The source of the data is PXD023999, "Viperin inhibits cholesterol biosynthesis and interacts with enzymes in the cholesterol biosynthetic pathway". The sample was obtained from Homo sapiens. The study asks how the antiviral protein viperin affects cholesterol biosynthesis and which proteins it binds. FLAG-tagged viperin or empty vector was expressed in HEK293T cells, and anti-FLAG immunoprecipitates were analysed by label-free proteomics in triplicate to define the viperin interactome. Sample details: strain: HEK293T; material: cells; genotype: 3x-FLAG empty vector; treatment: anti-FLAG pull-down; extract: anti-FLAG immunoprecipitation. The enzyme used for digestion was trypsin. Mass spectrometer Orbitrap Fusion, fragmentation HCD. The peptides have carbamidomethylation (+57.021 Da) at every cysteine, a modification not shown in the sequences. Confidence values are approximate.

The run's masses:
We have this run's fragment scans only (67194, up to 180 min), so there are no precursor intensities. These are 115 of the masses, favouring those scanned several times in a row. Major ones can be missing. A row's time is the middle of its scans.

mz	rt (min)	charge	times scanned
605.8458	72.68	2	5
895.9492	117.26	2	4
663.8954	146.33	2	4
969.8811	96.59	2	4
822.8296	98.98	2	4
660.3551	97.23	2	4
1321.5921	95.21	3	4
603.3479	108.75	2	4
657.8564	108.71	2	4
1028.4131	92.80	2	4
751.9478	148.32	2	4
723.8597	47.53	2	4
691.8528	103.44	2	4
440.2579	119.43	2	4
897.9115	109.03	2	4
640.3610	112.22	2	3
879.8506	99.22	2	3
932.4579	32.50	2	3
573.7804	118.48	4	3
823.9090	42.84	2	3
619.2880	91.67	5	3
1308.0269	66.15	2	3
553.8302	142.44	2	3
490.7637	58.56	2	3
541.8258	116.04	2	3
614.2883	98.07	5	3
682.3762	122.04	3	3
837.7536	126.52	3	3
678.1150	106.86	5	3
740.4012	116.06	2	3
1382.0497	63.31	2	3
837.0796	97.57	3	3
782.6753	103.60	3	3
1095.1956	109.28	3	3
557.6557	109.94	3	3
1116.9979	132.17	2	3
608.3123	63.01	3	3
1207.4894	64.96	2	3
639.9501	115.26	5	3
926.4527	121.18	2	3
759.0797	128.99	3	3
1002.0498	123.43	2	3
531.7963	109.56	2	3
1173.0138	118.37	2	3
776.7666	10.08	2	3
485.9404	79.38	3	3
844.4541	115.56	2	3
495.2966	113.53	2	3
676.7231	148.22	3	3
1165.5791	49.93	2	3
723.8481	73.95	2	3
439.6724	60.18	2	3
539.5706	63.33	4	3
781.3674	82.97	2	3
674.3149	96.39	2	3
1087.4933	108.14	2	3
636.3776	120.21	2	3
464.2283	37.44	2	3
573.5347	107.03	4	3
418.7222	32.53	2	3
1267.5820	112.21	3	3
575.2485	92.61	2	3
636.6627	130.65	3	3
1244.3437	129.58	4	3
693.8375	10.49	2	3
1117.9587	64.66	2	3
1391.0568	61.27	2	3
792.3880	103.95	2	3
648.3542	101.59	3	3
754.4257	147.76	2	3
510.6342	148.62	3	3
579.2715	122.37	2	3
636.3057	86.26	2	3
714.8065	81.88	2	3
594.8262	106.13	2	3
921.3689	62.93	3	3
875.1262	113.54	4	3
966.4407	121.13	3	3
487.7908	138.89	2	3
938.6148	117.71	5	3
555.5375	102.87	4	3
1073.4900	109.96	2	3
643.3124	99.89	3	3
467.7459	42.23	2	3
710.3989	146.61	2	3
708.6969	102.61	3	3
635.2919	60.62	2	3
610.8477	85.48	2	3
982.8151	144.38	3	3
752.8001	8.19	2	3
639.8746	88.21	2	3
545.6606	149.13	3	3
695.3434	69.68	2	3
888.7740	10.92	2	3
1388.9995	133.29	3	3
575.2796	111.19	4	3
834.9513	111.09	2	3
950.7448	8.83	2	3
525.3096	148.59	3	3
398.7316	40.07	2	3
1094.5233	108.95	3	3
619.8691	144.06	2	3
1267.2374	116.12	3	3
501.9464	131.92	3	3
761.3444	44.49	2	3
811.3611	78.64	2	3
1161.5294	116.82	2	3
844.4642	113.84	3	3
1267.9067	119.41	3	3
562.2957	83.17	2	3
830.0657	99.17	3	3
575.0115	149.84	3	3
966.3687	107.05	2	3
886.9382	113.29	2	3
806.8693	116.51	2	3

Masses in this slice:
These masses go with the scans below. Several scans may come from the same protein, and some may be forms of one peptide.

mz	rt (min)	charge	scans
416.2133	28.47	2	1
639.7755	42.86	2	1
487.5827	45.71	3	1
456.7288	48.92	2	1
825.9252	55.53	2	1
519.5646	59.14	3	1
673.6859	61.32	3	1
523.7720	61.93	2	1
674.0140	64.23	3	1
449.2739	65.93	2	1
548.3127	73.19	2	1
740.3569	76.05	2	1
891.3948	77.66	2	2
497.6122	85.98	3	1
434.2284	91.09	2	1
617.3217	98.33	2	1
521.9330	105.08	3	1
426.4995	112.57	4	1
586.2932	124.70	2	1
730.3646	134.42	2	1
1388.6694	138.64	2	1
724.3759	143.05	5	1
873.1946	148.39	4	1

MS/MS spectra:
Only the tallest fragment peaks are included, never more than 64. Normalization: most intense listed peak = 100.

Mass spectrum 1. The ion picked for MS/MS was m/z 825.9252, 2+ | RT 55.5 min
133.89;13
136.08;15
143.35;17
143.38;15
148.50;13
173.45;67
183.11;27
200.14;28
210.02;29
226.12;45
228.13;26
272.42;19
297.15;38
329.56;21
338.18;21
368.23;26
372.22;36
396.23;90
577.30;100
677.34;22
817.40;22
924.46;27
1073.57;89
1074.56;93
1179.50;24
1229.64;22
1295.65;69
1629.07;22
Best candidate: KYDGLQQQLSSVER, probability 35%
From: Testis-expressed protein 9 (TEX9, Q8N6V9), if the peptide is right
Ions assigned:
136.08 → imm Y
577.30 → b_5
817.40 → p-NH3(2+)
1074.56 → b_9

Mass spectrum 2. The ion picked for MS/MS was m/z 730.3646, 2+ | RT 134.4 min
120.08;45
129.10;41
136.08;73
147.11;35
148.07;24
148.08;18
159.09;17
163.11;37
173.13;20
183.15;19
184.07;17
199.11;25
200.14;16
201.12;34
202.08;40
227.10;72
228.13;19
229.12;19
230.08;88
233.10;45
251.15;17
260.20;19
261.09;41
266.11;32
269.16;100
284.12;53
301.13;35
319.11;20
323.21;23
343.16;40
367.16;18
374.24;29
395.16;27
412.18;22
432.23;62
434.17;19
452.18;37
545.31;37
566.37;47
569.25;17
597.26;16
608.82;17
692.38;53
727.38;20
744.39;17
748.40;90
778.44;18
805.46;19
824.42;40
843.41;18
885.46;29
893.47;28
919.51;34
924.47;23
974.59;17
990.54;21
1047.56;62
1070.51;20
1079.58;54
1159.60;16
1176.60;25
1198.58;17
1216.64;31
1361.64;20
Best candidate: EGPEGANLFIYHL, probability 99%
From: CUGBP Elav-like family member 1 (CELF1, Q92879) (or a close relative)
Ions assigned:
120.08 → imm F
136.08 → imm Y
251.15 → y_2-H2O
266.11 → b_3-H2O
269.16 → y_2
284.12 → b_3
395.16 → b_4-H2O
432.23 → y_3
452.18 → b_5-H2O
545.31 → y_4
692.38 → y_5
805.46 → y_6
919.51 → y_7
990.54 → y_8
1047.56 → y_9
1176.60 → y_10

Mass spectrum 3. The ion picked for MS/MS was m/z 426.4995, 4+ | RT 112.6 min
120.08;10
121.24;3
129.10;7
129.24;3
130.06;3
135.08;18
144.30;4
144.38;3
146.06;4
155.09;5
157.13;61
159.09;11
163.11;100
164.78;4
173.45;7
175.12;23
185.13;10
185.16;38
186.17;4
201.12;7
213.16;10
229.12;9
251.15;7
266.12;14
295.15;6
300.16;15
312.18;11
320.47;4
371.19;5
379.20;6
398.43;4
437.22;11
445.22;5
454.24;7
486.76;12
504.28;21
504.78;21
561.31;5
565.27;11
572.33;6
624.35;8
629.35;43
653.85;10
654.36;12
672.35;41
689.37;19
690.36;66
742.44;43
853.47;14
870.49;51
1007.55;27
Best candidate: VLAIDAIHQLGFIHR, probability 99%
From: Serine/threonine-protein kinase 38-like (STK38L, Q9Y2H1)
Ions assigned:
120.08 → imm F
175.12 → y_1
185.16 → a_2
213.16 → b_2
295.15 → y_2-NH3
300.16 → internal AID
312.18 → y_2
437.22 → internal DAIH
504.28 → y_8(2+)
504.78 → y_8(2+)+i
572.33 → y_4
629.35 → y_5
653.85 → y_11(2+)
654.36 → y_11(2+)+i
742.44 → y_6
853.47 → y_7-NH3
870.49 → y_7
1007.55 → y_8

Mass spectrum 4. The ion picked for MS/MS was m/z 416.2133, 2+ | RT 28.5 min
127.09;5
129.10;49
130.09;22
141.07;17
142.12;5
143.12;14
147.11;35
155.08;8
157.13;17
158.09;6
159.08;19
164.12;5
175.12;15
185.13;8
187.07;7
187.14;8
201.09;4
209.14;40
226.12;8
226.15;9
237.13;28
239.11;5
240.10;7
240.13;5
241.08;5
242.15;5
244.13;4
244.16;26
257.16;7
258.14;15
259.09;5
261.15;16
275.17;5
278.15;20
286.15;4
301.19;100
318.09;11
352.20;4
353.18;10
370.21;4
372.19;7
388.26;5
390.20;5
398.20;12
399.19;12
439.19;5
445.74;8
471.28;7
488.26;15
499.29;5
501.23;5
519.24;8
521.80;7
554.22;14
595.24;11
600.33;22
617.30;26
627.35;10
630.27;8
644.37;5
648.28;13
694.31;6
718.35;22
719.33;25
Best candidate: KDQESPK, probability 90%
From: Phosphatidylinositol 3,4,5-trisphosphate 5-phosphatase 1 (INPP5D, Q92835)
Ions assigned:
129.10 → y_1-H2O
130.09 → y_1-NH3
147.11 → y_1
226.12 → b_2-H2O
226.15 → y_2-H2O
244.13 → b_2
244.16 → y_2
372.19 → b_3
501.23 → b_4
Probable second peptide in the scan: HVSDDMK, 2+, precursor 416.19. Ions: b_2 237.13, y_2 278.15, b_4 439.19, b_5 554.22, y_5 595.24, y_6 694.31

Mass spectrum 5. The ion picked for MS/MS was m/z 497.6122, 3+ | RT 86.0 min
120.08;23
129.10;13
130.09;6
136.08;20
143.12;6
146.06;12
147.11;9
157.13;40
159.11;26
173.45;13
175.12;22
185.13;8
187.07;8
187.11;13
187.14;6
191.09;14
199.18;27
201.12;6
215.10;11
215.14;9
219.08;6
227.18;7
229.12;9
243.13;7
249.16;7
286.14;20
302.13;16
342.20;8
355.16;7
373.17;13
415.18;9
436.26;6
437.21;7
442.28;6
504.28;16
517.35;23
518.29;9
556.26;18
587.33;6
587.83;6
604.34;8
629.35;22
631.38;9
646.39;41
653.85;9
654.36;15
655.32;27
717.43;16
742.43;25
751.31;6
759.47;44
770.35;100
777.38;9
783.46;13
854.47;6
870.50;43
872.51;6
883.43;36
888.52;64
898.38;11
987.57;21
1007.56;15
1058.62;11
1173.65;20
Relative to scan 3, this peptide measures about 212.15 Da lighter. Shared peaks include that scan's y_1, y_5, y_6, y_7, y_8, y_8(2+) and y_11(2+).
Best candidate: AIDAIHQLGFIHR, probability 99%
From: Serine/threonine-protein kinase 38-like (STK38L, Q9Y2H1)
Ions assigned:
120.08 → imm F
157.13 → a_2
175.12 → y_1
185.13 → b_2
437.21 → internal DAIH
504.28 → y_8(2+)
587.83 → y_10-NH3(2+)
629.35 → y_5
653.85 → y_11(2+)
742.43 → y_6
870.50 → y_7
1007.56 → y_8

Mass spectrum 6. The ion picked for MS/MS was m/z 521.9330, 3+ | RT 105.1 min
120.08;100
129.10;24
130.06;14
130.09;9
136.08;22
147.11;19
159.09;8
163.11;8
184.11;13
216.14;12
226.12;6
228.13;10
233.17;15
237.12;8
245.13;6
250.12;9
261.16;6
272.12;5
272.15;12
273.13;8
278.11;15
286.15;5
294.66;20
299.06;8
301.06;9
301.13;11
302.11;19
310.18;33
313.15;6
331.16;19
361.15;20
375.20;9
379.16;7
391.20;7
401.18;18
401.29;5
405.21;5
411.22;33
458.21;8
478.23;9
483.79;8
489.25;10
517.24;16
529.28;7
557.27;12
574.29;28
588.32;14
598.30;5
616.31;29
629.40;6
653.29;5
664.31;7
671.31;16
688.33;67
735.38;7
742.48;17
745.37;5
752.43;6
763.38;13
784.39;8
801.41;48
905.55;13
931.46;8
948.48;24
Best candidate: SKDWVFLNYTYK, probability 99%
From: Serine/threonine-protein kinase 38-like (STK38L, Q9Y2H1)
Ions assigned:
120.08 → imm F
129.10 → y_1-H2O
130.09 → y_1-NH3
136.08 → imm Y
147.11 → y_1
159.09 → imm W
216.14 → b_2
228.13 → internal LN
233.17 → internal FL-CO
250.12 → b_4-H2O(2+)
261.16 → internal FL
278.11 → internal NY
302.11 → internal DW
310.18 → y_2
313.15 → b_3-H2O
331.16 → b_3
361.15 → internal NYT-H2O
375.20 → internal FLN
379.16 → internal NYT
391.20 → internal LNY
401.18 → internal DWV
411.22 → y_3
489.25 → a_4
517.24 → b_4
529.28 → internal KDWV
574.29 → y_4
588.32 → a_5
598.30 → b_5-H2O
616.31 → b_5
671.31 → y_5-NH3
688.33 → y_5
735.38 → a_6
745.37 → b_6-H2O
763.38 → b_6
784.39 → y_6-NH3
801.41 → y_6
931.46 → y_7-NH3
948.48 → y_7

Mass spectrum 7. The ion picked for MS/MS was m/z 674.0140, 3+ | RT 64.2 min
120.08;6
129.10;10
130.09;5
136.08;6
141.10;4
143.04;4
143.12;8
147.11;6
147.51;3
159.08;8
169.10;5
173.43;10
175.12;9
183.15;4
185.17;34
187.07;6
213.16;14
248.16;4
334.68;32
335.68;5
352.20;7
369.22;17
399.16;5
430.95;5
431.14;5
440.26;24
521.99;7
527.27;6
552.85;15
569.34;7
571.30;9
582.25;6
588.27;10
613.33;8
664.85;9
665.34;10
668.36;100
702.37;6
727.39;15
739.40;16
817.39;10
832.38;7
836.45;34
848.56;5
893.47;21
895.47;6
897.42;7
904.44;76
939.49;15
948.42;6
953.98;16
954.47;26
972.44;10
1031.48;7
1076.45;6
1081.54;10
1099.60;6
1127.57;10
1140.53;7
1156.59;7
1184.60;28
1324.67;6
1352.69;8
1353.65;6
Best candidate: IVAERPGTN(+0.98)STGPAPMAPPR, probability 90%
From: Transcription intermediary factor 1-beta (TRIM28, Q13263)
Ions assigned:
141.10 → internal PA-CO
159.08 → internal GT
169.10 → internal PA
175.12 → y_1
185.17 → a_2
213.16 → b_2
334.68 → y_6(2+)
352.20 → y_3-NH3
369.22 → y_3
440.26 → y_4
569.34 → b_5
571.30 → y_5
668.36 → y_6
739.40 → y_7
817.39 → b_17-H2O(2+)
836.45 → y_8
893.47 → y_9
904.44 → y_18(2+)
939.49 → b_9
953.98 → y_19(2+)
1081.54 → y_11
1127.57 → b_11
1156.59 → a_12
1184.60 → b_12
1352.69 → b_14

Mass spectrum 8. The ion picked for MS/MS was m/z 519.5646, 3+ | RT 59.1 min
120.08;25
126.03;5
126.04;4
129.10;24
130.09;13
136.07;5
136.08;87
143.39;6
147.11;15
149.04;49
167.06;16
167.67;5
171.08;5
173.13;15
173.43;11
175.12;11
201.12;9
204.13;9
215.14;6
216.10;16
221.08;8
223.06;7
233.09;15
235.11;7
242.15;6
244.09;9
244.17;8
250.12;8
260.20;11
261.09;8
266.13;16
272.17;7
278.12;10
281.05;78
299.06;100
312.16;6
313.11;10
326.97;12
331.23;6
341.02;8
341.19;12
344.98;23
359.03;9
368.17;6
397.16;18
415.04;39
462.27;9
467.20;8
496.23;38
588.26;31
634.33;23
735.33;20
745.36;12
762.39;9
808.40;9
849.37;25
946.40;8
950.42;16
Best candidate: YNESLTNFSCHGK, probability 99%
From: CCR4-NOT transcription complex subunit 6 (CNOT6, Q9ULM6)
Ions assigned:
120.08 → imm F
129.10 → y_1-H2O
130.09 → y_1-NH3
136.08 → imm Y
147.11 → y_1
204.13 → y_2
250.12 → a_2
261.09 → b_2-NH3
278.12 → b_2
341.19 → y_3
368.17 → y_6(2+)
467.20 → y_8-NH3(2+)
588.26 → y_5
735.33 → y_6
849.37 → y_7
950.42 → y_8

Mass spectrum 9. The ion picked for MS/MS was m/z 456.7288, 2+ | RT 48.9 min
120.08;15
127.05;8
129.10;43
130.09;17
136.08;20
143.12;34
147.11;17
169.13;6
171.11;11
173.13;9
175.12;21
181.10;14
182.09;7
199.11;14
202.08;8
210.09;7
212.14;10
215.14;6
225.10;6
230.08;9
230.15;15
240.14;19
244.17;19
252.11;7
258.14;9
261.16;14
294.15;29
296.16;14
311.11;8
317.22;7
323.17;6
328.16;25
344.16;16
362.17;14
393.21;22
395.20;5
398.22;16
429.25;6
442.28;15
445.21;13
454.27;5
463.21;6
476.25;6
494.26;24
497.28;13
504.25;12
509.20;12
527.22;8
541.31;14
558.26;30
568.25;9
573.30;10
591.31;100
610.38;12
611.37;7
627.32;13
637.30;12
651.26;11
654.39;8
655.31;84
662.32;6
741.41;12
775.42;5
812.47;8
Best candidate: GSIPTYM(+15.99)K, probability 95%
From: Serine/threonine-protein kinase 38-like (STK38L, Q9Y2H1)
Ions assigned:
127.05 → b_2-H2O
129.10 → y_1-H2O
130.09 → y_1-NH3
136.08 → imm Y
147.11 → y_1
230.15 → a_3
240.14 → b_3-H2O
258.14 → b_3
294.15 → y_2
296.16 → y_5-CH4SO(2+)
328.16 → y_5(2+)
344.16 → internal PTY-H2O
362.17 → internal PTY
393.21 → y_3-CH4SO
494.26 → y_4-CH4SO
509.20 → internal PTYM(+15.99)
558.26 → y_4
591.31 → y_5-CH4SO
637.30 → y_5-H2O
655.31 → y_5

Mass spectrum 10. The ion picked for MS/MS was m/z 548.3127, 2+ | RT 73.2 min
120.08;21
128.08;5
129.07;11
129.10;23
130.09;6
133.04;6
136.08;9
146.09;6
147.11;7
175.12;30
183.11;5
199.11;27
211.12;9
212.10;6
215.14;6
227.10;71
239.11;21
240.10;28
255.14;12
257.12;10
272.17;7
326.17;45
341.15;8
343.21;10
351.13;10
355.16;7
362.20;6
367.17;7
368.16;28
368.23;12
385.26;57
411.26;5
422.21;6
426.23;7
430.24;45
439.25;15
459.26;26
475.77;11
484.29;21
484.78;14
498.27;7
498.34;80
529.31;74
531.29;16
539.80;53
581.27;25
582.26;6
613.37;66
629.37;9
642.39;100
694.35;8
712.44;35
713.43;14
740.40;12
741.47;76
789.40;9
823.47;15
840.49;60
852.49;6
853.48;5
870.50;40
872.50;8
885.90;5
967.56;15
Best candidate: GAPEVLVSAPR, probability 99%
From: Protein O-glucosyltransferase 3 (POGLUT3, Q7Z4H8)
Ions assigned:
129.07 → b_2
175.12 → y_1
255.14 → y_2-NH3
272.17 → y_2
326.17 → internal PEV
343.21 → y_3
355.16 → b_4
430.24 → y_4
439.25 → internal PEVL
475.77 → y_9-NH3(2+)
484.29 → y_9(2+)
529.31 → y_5
539.80 → p-NH3(2+)
642.39 → y_6
741.47 → y_7
852.49 → y_8-H2O
853.48 → y_8-NH3
870.50 → y_8
967.56 → y_9

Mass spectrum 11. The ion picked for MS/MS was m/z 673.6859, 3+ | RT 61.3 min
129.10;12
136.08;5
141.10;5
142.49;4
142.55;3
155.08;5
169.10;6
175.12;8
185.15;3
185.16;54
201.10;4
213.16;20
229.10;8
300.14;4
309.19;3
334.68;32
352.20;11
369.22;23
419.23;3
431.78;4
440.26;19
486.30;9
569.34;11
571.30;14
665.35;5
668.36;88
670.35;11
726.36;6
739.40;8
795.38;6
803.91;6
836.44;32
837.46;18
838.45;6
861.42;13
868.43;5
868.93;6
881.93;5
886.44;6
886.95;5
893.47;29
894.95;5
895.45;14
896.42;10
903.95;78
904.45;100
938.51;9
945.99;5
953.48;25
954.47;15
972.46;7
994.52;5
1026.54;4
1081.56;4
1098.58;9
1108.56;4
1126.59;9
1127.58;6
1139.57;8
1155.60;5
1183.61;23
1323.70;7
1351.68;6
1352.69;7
Against scan 7, this peptide measures about 0.98 Da lighter. Shared peaks include that scan's y_4, y_5, y_6, y_6(2+), y_7, y_8, y_9 and y_11. Moved by the same mass, divided by the ion's charge: scan 7's b_9 to 938.51, b_11 to 1126.59, b_12 to 1183.61, b_14 to 1351.68, y_18(2+) to 903.95.
Best candidate: IVAERPGTNSTGPAPMAPPR, probability 95%
From: Transcription intermediary factor 1-beta (TRIM28, Q13263)
Ions assigned:
141.10 → internal PA-CO
155.08 → internal PG
169.10 → internal PA
175.12 → y_1
185.16 → a_2
201.10 → internal PM-CO
213.16 → b_2
229.10 → internal PM
300.14 → internal APM
334.68 → y_6(2+)
352.20 → y_3-NH3
369.22 → y_3
440.26 → y_4
569.34 → b_5
571.30 → y_5
668.36 → y_6
739.40 → y_7
803.91 → y_16(2+)
836.44 → y_8
868.43 → y_17(2+)
868.93 → y_17(2+)+i
893.47 → y_9
894.95 → y_18-H2O(2+)
903.95 → y_18(2+)
904.45 → y_18(2+)+i
938.51 → b_9
953.48 → y_19(2+)
994.52 → y_10
1081.56 → y_11
1108.56 → b_11-H2O
1126.59 → b_11
1183.61 → b_12
1323.70 → a_14
1351.68 → b_14
1352.69 → b_14+i

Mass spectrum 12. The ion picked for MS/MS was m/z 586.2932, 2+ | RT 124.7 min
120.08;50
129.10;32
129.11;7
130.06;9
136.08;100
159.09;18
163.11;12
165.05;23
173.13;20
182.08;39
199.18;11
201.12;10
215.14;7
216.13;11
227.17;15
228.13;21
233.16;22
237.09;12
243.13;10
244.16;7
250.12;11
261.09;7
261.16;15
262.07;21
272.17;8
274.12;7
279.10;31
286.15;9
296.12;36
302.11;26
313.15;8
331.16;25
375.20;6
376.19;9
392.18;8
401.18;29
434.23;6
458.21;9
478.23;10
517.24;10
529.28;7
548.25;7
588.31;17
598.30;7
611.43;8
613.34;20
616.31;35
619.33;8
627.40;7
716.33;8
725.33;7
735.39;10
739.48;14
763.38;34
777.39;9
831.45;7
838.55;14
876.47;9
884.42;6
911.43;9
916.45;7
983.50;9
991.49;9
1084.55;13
Compared with scan 6, this peptide measures about 392.21 Da lighter. Shared peaks include that scan's b_2, b_3, b_4, b_5 and b_6. Shifted by that mass: scan 6's y_4 to 182.08 (y_1 here), y_5 to 296.12 (y_2 here).
Best candidate: SKDWVFLNY, probability 99%
From: Serine/threonine-protein kinase 38-like (STK38L, Q9Y2H1)
Ions assigned:
120.08 → imm F
136.08 → imm Y
159.09 → imm W
182.08 → y_1
216.13 → b_2
228.13 → internal LN
233.16 → internal FL-CO
250.12 → b_4-H2O(2+)
261.16 → internal FL
274.12 → internal DW-CO
279.10 → y_2-NH3
286.15 → internal WV
296.12 → y_2
302.11 → internal DW
313.15 → b_3-H2O
331.16 → b_3
375.20 → internal FLN
392.18 → y_3-NH3
401.18 → internal DWV
517.24 → b_4
548.25 → internal DWVF
588.31 → a_5
598.30 → b_5-H2O
616.31 → b_5
735.39 → a_6
763.38 → b_6
876.47 → b_7
1084.55 → y_8

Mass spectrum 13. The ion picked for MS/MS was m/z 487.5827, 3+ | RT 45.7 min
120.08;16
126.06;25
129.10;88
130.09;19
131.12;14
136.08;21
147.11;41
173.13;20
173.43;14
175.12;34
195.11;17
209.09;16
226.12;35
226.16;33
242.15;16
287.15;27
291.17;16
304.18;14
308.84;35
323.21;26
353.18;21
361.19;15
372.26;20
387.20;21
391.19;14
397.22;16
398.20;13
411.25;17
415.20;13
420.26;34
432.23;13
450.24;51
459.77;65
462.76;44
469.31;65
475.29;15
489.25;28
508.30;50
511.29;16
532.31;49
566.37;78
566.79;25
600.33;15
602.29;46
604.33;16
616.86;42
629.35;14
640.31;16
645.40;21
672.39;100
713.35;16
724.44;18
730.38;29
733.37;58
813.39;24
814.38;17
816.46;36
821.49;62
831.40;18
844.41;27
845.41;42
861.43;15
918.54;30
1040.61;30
Best candidate: QSLSSIDKNPSER, probability 90%
From: Brefeldin A-inhibited guanine nucleotide-exchange protein 2 (ARFGEF2, Q9Y6D5)
Ions assigned:
175.12 → y_1
391.19 → y_3
398.20 → b_4-H2O
566.79 → y_10(2+)
602.29 → y_5
713.35 → b_7-H2O
730.38 → y_6
845.41 → y_7

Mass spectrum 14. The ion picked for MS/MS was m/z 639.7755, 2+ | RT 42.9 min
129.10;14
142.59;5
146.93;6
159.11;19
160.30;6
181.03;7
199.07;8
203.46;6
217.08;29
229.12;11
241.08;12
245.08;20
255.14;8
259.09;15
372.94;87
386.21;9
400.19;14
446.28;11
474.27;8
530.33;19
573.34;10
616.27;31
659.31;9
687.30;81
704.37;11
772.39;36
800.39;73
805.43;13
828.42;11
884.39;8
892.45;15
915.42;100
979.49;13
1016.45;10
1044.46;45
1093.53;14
Best candidate: ARGDSEALDEES, probability 99%
From: Hepatoma-derived growth factor-related protein 2 (HDGFL2, Q7Z4V5)
Ions assigned:
217.08 → y_2-H2O
229.12 → internal LD
241.08 → internal EE-H2O
245.08 → internal DE
259.09 → internal EE
400.19 → b_4
616.27 → b_6
659.31 → a_7
687.30 → b_7
772.39 → a_8
800.39 → b_8
915.42 → b_9
1044.46 → b_10

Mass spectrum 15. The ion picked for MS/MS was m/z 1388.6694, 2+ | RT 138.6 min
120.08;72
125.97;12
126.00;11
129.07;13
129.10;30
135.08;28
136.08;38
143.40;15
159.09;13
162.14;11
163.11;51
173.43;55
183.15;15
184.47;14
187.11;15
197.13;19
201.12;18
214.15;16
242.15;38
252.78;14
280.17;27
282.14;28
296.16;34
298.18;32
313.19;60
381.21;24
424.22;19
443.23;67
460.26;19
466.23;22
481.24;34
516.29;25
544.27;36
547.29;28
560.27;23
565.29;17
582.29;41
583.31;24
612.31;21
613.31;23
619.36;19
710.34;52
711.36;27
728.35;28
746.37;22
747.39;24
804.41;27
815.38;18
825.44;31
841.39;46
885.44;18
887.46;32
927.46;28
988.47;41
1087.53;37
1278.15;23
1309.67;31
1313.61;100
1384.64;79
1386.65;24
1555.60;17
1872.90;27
Best candidate: (-17.03)-QLAYSTVGTPDYIAPEVFMQTGYNK, probability 90%
From: Serine/threonine-protein kinase 38-like (STK38L, Q9Y2H1)
Ions assigned:
120.08 → imm F
129.10 → y_1-H2O
136.08 → imm Y
197.13 → a_2
296.16 → b_3
424.22 → y_3
481.24 → y_4
560.27 → internal PDYIA
582.29 → y_5
710.34 → y_6
746.37 → b_7
841.39 → y_7
988.47 → y_8
1087.53 → y_9
1313.61 → y_11
1384.64 → y_12
1872.90 → y_16

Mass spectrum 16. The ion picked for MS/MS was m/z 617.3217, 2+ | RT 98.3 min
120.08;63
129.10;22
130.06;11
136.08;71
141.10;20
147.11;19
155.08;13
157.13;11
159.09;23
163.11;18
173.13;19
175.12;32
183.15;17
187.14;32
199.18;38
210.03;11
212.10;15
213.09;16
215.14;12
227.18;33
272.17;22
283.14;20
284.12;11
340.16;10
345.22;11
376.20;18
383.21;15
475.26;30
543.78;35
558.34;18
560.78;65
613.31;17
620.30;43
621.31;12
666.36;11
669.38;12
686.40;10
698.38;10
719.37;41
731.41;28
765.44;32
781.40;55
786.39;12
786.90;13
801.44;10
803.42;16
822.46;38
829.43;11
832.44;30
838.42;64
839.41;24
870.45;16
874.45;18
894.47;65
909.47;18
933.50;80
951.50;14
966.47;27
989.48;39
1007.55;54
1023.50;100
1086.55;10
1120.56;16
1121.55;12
Best candidate: LPGGAGPASGFFR, probability 99%
From: Rho GTPase-activating protein 19 (ARHGAP19, Q14CB8)
Ions assigned:
120.08 → imm F
175.12 → y_1
183.15 → a_2
212.10 → internal PGG
283.14 → internal PGGA
340.16 → internal PGGAG
560.78 → y_12(2+)
613.31 → y_5
781.40 → y_7
838.42 → y_8
909.47 → y_9
966.47 → y_10
1023.50 → y_11
1120.56 → y_12

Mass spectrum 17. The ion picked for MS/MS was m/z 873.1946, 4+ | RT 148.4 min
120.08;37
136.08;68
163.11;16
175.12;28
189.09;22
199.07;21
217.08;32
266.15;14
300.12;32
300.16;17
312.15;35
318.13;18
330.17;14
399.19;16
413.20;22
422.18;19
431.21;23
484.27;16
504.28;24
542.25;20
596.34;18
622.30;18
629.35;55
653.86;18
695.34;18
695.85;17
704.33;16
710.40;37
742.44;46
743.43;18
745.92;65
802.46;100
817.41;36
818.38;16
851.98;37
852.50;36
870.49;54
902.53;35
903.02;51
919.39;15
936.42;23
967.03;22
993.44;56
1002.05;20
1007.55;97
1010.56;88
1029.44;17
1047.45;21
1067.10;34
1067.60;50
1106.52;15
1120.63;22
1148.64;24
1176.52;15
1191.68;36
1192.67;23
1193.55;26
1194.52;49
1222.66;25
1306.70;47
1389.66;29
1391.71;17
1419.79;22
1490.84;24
Relative to scan 3, this peptide measures about 1786.78 Da heavier. Recurring here: scan 3's y_1, y_5, y_6, y_7, y_8, y_8(2+) and y_11(2+).
Best candidate: DTLTEEETQFYISETVLAIDAIHQLGFIHR, probability 99%
From: Serine/threonine-protein kinase 38-like (STK38L, Q9Y2H1)
Ions assigned:
120.08 → imm F
136.08 → imm Y
175.12 → y_1
189.09 → a_2
199.07 → b_2-H2O
217.08 → b_2
300.12 → internal SET-H2O
300.16 → internal AID
312.15 → b_3-H2O
318.13 → internal SET
330.17 → b_3
413.20 → b_4-H2O
431.21 → b_4
504.28 → y_8(2+)
542.25 → b_5-H2O
596.34 → y_10(2+)
629.35 → y_5
653.86 → y_11(2+)
710.40 → y_12(2+)
742.44 → y_6
745.92 → y_13(2+)
802.46 → y_14(2+)
851.98 → y_15(2+)
870.49 → y_7
902.53 → y_16(2+)
919.39 → b_8
967.03 → y_17(2+)
1002.05 → y_18-NH3(2+)
1007.55 → y_8
1010.56 → y_18(2+)
1029.44 → b_9-H2O
1047.45 → b_9
1067.10 → y_19(2+)
1067.60 → y_19(2+)+i
1120.63 → y_9
1148.64 → y_20(2+)
1176.52 → b_10-H2O
1191.68 → y_10
1194.52 → b_10
1306.70 → y_11
1419.79 → y_12
1490.84 → y_13

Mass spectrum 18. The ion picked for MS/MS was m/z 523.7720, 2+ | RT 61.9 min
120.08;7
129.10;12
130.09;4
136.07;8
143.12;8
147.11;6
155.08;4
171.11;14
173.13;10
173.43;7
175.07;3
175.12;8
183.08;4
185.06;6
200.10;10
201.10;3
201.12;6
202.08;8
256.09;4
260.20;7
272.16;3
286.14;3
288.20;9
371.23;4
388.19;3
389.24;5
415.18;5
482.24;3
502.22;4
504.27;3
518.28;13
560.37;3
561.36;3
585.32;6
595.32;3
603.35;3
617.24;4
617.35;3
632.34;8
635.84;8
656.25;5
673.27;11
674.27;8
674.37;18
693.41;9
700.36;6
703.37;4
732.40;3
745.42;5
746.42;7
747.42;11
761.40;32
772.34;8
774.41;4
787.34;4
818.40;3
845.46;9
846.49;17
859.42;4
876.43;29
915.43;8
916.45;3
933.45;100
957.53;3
Best candidate: IGN(+0.98)SGVEEIK, probability 99%
From: Serine/threonine-protein kinase 38-like (STK38L, Q9Y2H1)
Ions assigned:
129.10 → y_1-H2O
130.09 → y_1-NH3
143.12 → a_2
147.11 → y_1
171.11 → b_2
260.20 → y_2
286.14 → b_3
371.23 → y_3-H2O
389.24 → y_3
415.18 → internal GVEE
518.28 → y_4
617.35 → y_5
674.37 → y_6
761.40 → y_7
787.34 → b_8
876.43 → y_8
915.43 → y_9-H2O
933.45 → y_9

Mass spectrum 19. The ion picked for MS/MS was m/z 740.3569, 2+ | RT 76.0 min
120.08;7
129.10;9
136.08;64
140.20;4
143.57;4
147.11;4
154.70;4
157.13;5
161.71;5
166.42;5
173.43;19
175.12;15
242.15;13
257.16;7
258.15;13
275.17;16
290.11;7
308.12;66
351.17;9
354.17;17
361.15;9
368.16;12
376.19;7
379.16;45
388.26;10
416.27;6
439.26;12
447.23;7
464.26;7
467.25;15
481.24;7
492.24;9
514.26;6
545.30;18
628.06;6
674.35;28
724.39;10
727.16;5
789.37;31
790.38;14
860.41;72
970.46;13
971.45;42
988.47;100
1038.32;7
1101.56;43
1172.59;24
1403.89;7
Best candidate: SGYAIQADEEQLR, probability 99%
From: Nucleoporin p54 (NUP54, Q7Z3B4)
Ions assigned:
136.08 → imm Y
175.12 → y_1
242.15 → internal IQ
290.11 → b_3-H2O
308.12 → b_3
351.17 → a_4
361.15 → b_4-H2O
379.16 → b_4
416.27 → y_3
492.24 → b_5
545.30 → y_4
674.35 → y_5
789.37 → y_6
860.41 → y_7
970.46 → y_8-H2O
971.45 → y_8-NH3
988.47 → y_8
1101.56 → y_9
1172.59 → y_10

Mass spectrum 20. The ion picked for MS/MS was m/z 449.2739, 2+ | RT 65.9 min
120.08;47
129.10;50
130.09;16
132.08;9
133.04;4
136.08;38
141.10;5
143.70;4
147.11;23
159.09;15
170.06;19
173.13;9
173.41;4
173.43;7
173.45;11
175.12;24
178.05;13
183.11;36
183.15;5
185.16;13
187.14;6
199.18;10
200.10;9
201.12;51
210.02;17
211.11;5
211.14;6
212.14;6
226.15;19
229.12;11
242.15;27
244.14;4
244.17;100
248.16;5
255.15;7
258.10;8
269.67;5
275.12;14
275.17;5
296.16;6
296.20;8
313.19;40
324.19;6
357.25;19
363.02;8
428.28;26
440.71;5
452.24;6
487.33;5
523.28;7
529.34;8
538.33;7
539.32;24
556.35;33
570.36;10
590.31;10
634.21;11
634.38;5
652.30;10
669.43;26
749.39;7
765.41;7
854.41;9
Best candidate: EVIQALPK, probability 99%
From: Symplekin (SYMPK, Q92797)
Ions assigned:
129.10 → y_1-H2O
130.09 → y_1-NH3
147.11 → y_1
201.12 → a_2
211.11 → b_2-H2O
226.15 → y_2-H2O
229.12 → b_2
244.17 → y_2
313.19 → internal IQA
324.19 → b_3-H2O
357.25 → y_3
428.28 → y_4
523.28 → b_5-H2O
539.32 → y_5-NH3
556.35 → y_5
669.43 → y_6

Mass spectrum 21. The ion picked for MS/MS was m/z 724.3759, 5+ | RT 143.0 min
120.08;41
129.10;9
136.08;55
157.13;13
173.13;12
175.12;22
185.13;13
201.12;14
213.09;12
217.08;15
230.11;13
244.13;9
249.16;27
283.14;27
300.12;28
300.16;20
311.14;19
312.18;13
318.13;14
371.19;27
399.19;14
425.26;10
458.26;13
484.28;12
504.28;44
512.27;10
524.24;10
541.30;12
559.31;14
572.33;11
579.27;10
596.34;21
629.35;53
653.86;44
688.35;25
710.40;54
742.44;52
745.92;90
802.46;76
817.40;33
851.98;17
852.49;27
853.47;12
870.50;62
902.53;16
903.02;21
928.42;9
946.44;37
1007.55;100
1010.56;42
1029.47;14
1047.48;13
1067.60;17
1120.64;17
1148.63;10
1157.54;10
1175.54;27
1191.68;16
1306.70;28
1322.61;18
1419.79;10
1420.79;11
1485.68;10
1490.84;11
Against scan 17, the neutral mass is about 128.09 Da heavier. Shared peaks include scan 17's y_12(2+), y_13, y_13(2+), y_14(2+), y_15(2+), y_16(2+), y_18(2+) and y_20(2+). Moved by the same mass: scan 17's b_3 to 458.26 (b_4 here), b_4 to 559.31 (b_5 here), b_8 to 1047.48 (b_9 here), b_9 to 1175.54 (b_10 here), b_10 to 1322.61 (b_11 here).
Best candidate: KDTLTEEETQFYISETVLAIDAIHQLGFIHR, probability 99%
From: Serine/threonine-protein kinase 38-like (STK38L, Q9Y2H1)
Ions assigned:
120.08 → imm F
136.08 → imm Y
157.13 → internal LA-CO
173.13 → internal IS-CO
175.12 → y_1
185.13 → internal LA
201.12 → internal IS
217.08 → internal DT
230.11 → internal TQ
244.13 → b_2
283.14 → internal FY-CO
300.12 → internal SET-H2O
300.16 → internal AID
311.14 → internal FY
312.18 → y_2
318.13 → internal SET
371.19 → internal AIDA
425.26 → y_3
458.26 → b_4
504.28 → y_8(2+)
524.24 → b_9(2+)
541.30 → b_5-H2O
559.31 → b_5
572.33 → y_4
579.27 → b_10-H2O(2+)
596.34 → y_10(2+)
629.35 → y_5
653.86 → y_11(2+)
688.35 → b_6
710.40 → y_12(2+)
742.44 → y_6
745.92 → y_13(2+)
802.46 → y_14(2+)
817.40 → b_7
851.98 → y_15(2+)
853.47 → y_7-NH3
870.50 → y_7
902.53 → y_16(2+)
903.02 → y_16(2+)+i
928.42 → b_8-H2O
946.44 → b_8
1007.55 → y_8
1010.56 → y_18(2+)
1029.47 → b_9-H2O
1047.48 → b_9
1120.64 → y_9
1148.63 → y_20(2+)
1157.54 → b_10-H2O
1175.54 → b_10
1191.68 → y_10
1306.70 → y_11
1322.61 → b_11
1419.79 → y_12
1420.79 → y_12+i
1485.68 → b_12
1490.84 → y_13

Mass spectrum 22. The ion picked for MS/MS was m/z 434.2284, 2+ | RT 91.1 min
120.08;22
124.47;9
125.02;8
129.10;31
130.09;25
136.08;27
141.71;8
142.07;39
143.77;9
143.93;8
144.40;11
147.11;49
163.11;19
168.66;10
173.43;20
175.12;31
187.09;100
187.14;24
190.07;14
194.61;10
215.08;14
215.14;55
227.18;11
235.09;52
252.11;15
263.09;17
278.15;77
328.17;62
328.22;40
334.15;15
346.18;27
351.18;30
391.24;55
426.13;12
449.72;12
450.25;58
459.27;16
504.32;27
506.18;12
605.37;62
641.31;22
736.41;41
Best candidate: MMTLLMK, probability 99%
From: Serine/threonine-protein kinase 38-like (STK38L, Q9Y2H1) (or a close relative)
Ions assigned:
129.10 → y_1-H2O
130.09 → y_1-NH3
147.11 → y_1
235.09 → a_2
263.09 → b_2
278.15 → y_2
328.17 → internal MTL-H2O
328.22 → internal TLL
346.18 → internal MTL
391.24 → y_3
504.32 → y_4
605.37 → y_5
736.41 → y_6

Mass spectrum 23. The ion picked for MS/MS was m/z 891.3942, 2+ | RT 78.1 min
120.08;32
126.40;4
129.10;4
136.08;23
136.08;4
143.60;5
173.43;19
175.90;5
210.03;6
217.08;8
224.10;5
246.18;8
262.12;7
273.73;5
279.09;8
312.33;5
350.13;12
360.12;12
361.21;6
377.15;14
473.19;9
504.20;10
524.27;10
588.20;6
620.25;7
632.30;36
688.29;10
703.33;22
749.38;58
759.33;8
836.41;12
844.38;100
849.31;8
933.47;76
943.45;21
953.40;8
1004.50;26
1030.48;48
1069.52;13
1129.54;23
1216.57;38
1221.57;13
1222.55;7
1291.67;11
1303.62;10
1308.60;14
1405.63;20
Best candidate: FNDPSGCAPSPGAYDVK, probability 99%
From: Hyaluronan mediated motility receptor (HMMR, O75330)
Ions assigned:
120.08 → imm F
129.10 → y_1-H2O
136.08 → imm Y
246.18 → y_2
262.12 → b_2
350.13 → internal AYD
360.12 → b_3-NH3
361.21 → y_3
377.15 → b_3
524.27 → y_4
703.33 → y_14(2+)
749.38 → y_7
836.41 → y_8
849.31 → b_8
933.47 → y_9
1004.50 → y_10
1221.57 → y_12
1308.60 → y_13
1405.63 → y_14

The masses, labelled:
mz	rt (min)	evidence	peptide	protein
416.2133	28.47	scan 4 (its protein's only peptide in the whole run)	KDQESPK	INPP5D (rests on one peptide)
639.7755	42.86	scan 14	ARGDSEALDEES	HDGFL2
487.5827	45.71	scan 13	QSLSSIDKNPSER	ARFGEF2
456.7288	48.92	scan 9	GSIPTYM(+15.99)K	STK38L
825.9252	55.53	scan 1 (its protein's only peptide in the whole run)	KYDGLQQQLSSVER (only a guess)	TEX9, if the peptide is right (rests on one peptide)
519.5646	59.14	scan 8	YNESLTNFSCHGK	CNOT6
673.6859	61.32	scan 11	IVAERPGTNSTGPAPMAPPR	TRIM28
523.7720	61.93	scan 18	IGN(+0.98)SGVEEIK	STK38L
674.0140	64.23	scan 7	IVAERPGTN(+0.98)STGPAPMAPPR	TRIM28
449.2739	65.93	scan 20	EVIQALPK	SYMPK
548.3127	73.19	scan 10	GAPEVLVSAPR	POGLUT3
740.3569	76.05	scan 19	SGYAIQADEEQLR	NUP54
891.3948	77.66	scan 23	FNDPSGCAPSPGAYDVK	HMMR
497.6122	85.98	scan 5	AIDAIHQLGFIHR	STK38L
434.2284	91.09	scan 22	MMTLLMK	STK38L (or a close relative)
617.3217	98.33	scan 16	LPGGAGPASGFFR	ARHGAP19
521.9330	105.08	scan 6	SKDWVFLNYTYK	STK38L
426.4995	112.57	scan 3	VLAIDAIHQLGFIHR	STK38L
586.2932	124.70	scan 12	SKDWVFLNY	STK38L
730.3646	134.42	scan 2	EGPEGANLFIYHL	CELF1 (or a close relative)
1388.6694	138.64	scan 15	(-17.03)-QLAYSTVGTPDYIAPEVFMQTGYNK	STK38L
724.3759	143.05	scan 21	KDTLTEEETQFYISETVLAIDAIHQLGFIHR	STK38L
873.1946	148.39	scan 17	DTLTEEETQFYISETVLAIDAIHQLGFIHR	STK38L

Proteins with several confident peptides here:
- Scans 3, 5, 6, 9, 12, 15, 17, 18, 21 and 22: 10 peptides of Serine/threonine-protein kinase 38-like (STK38L, Q9Y2H1). These scans cover residues 175-212, 278-302, 369-378, 433-444 and 453-460 of its 464 residues. 1 of the peptides could also come from a close relative.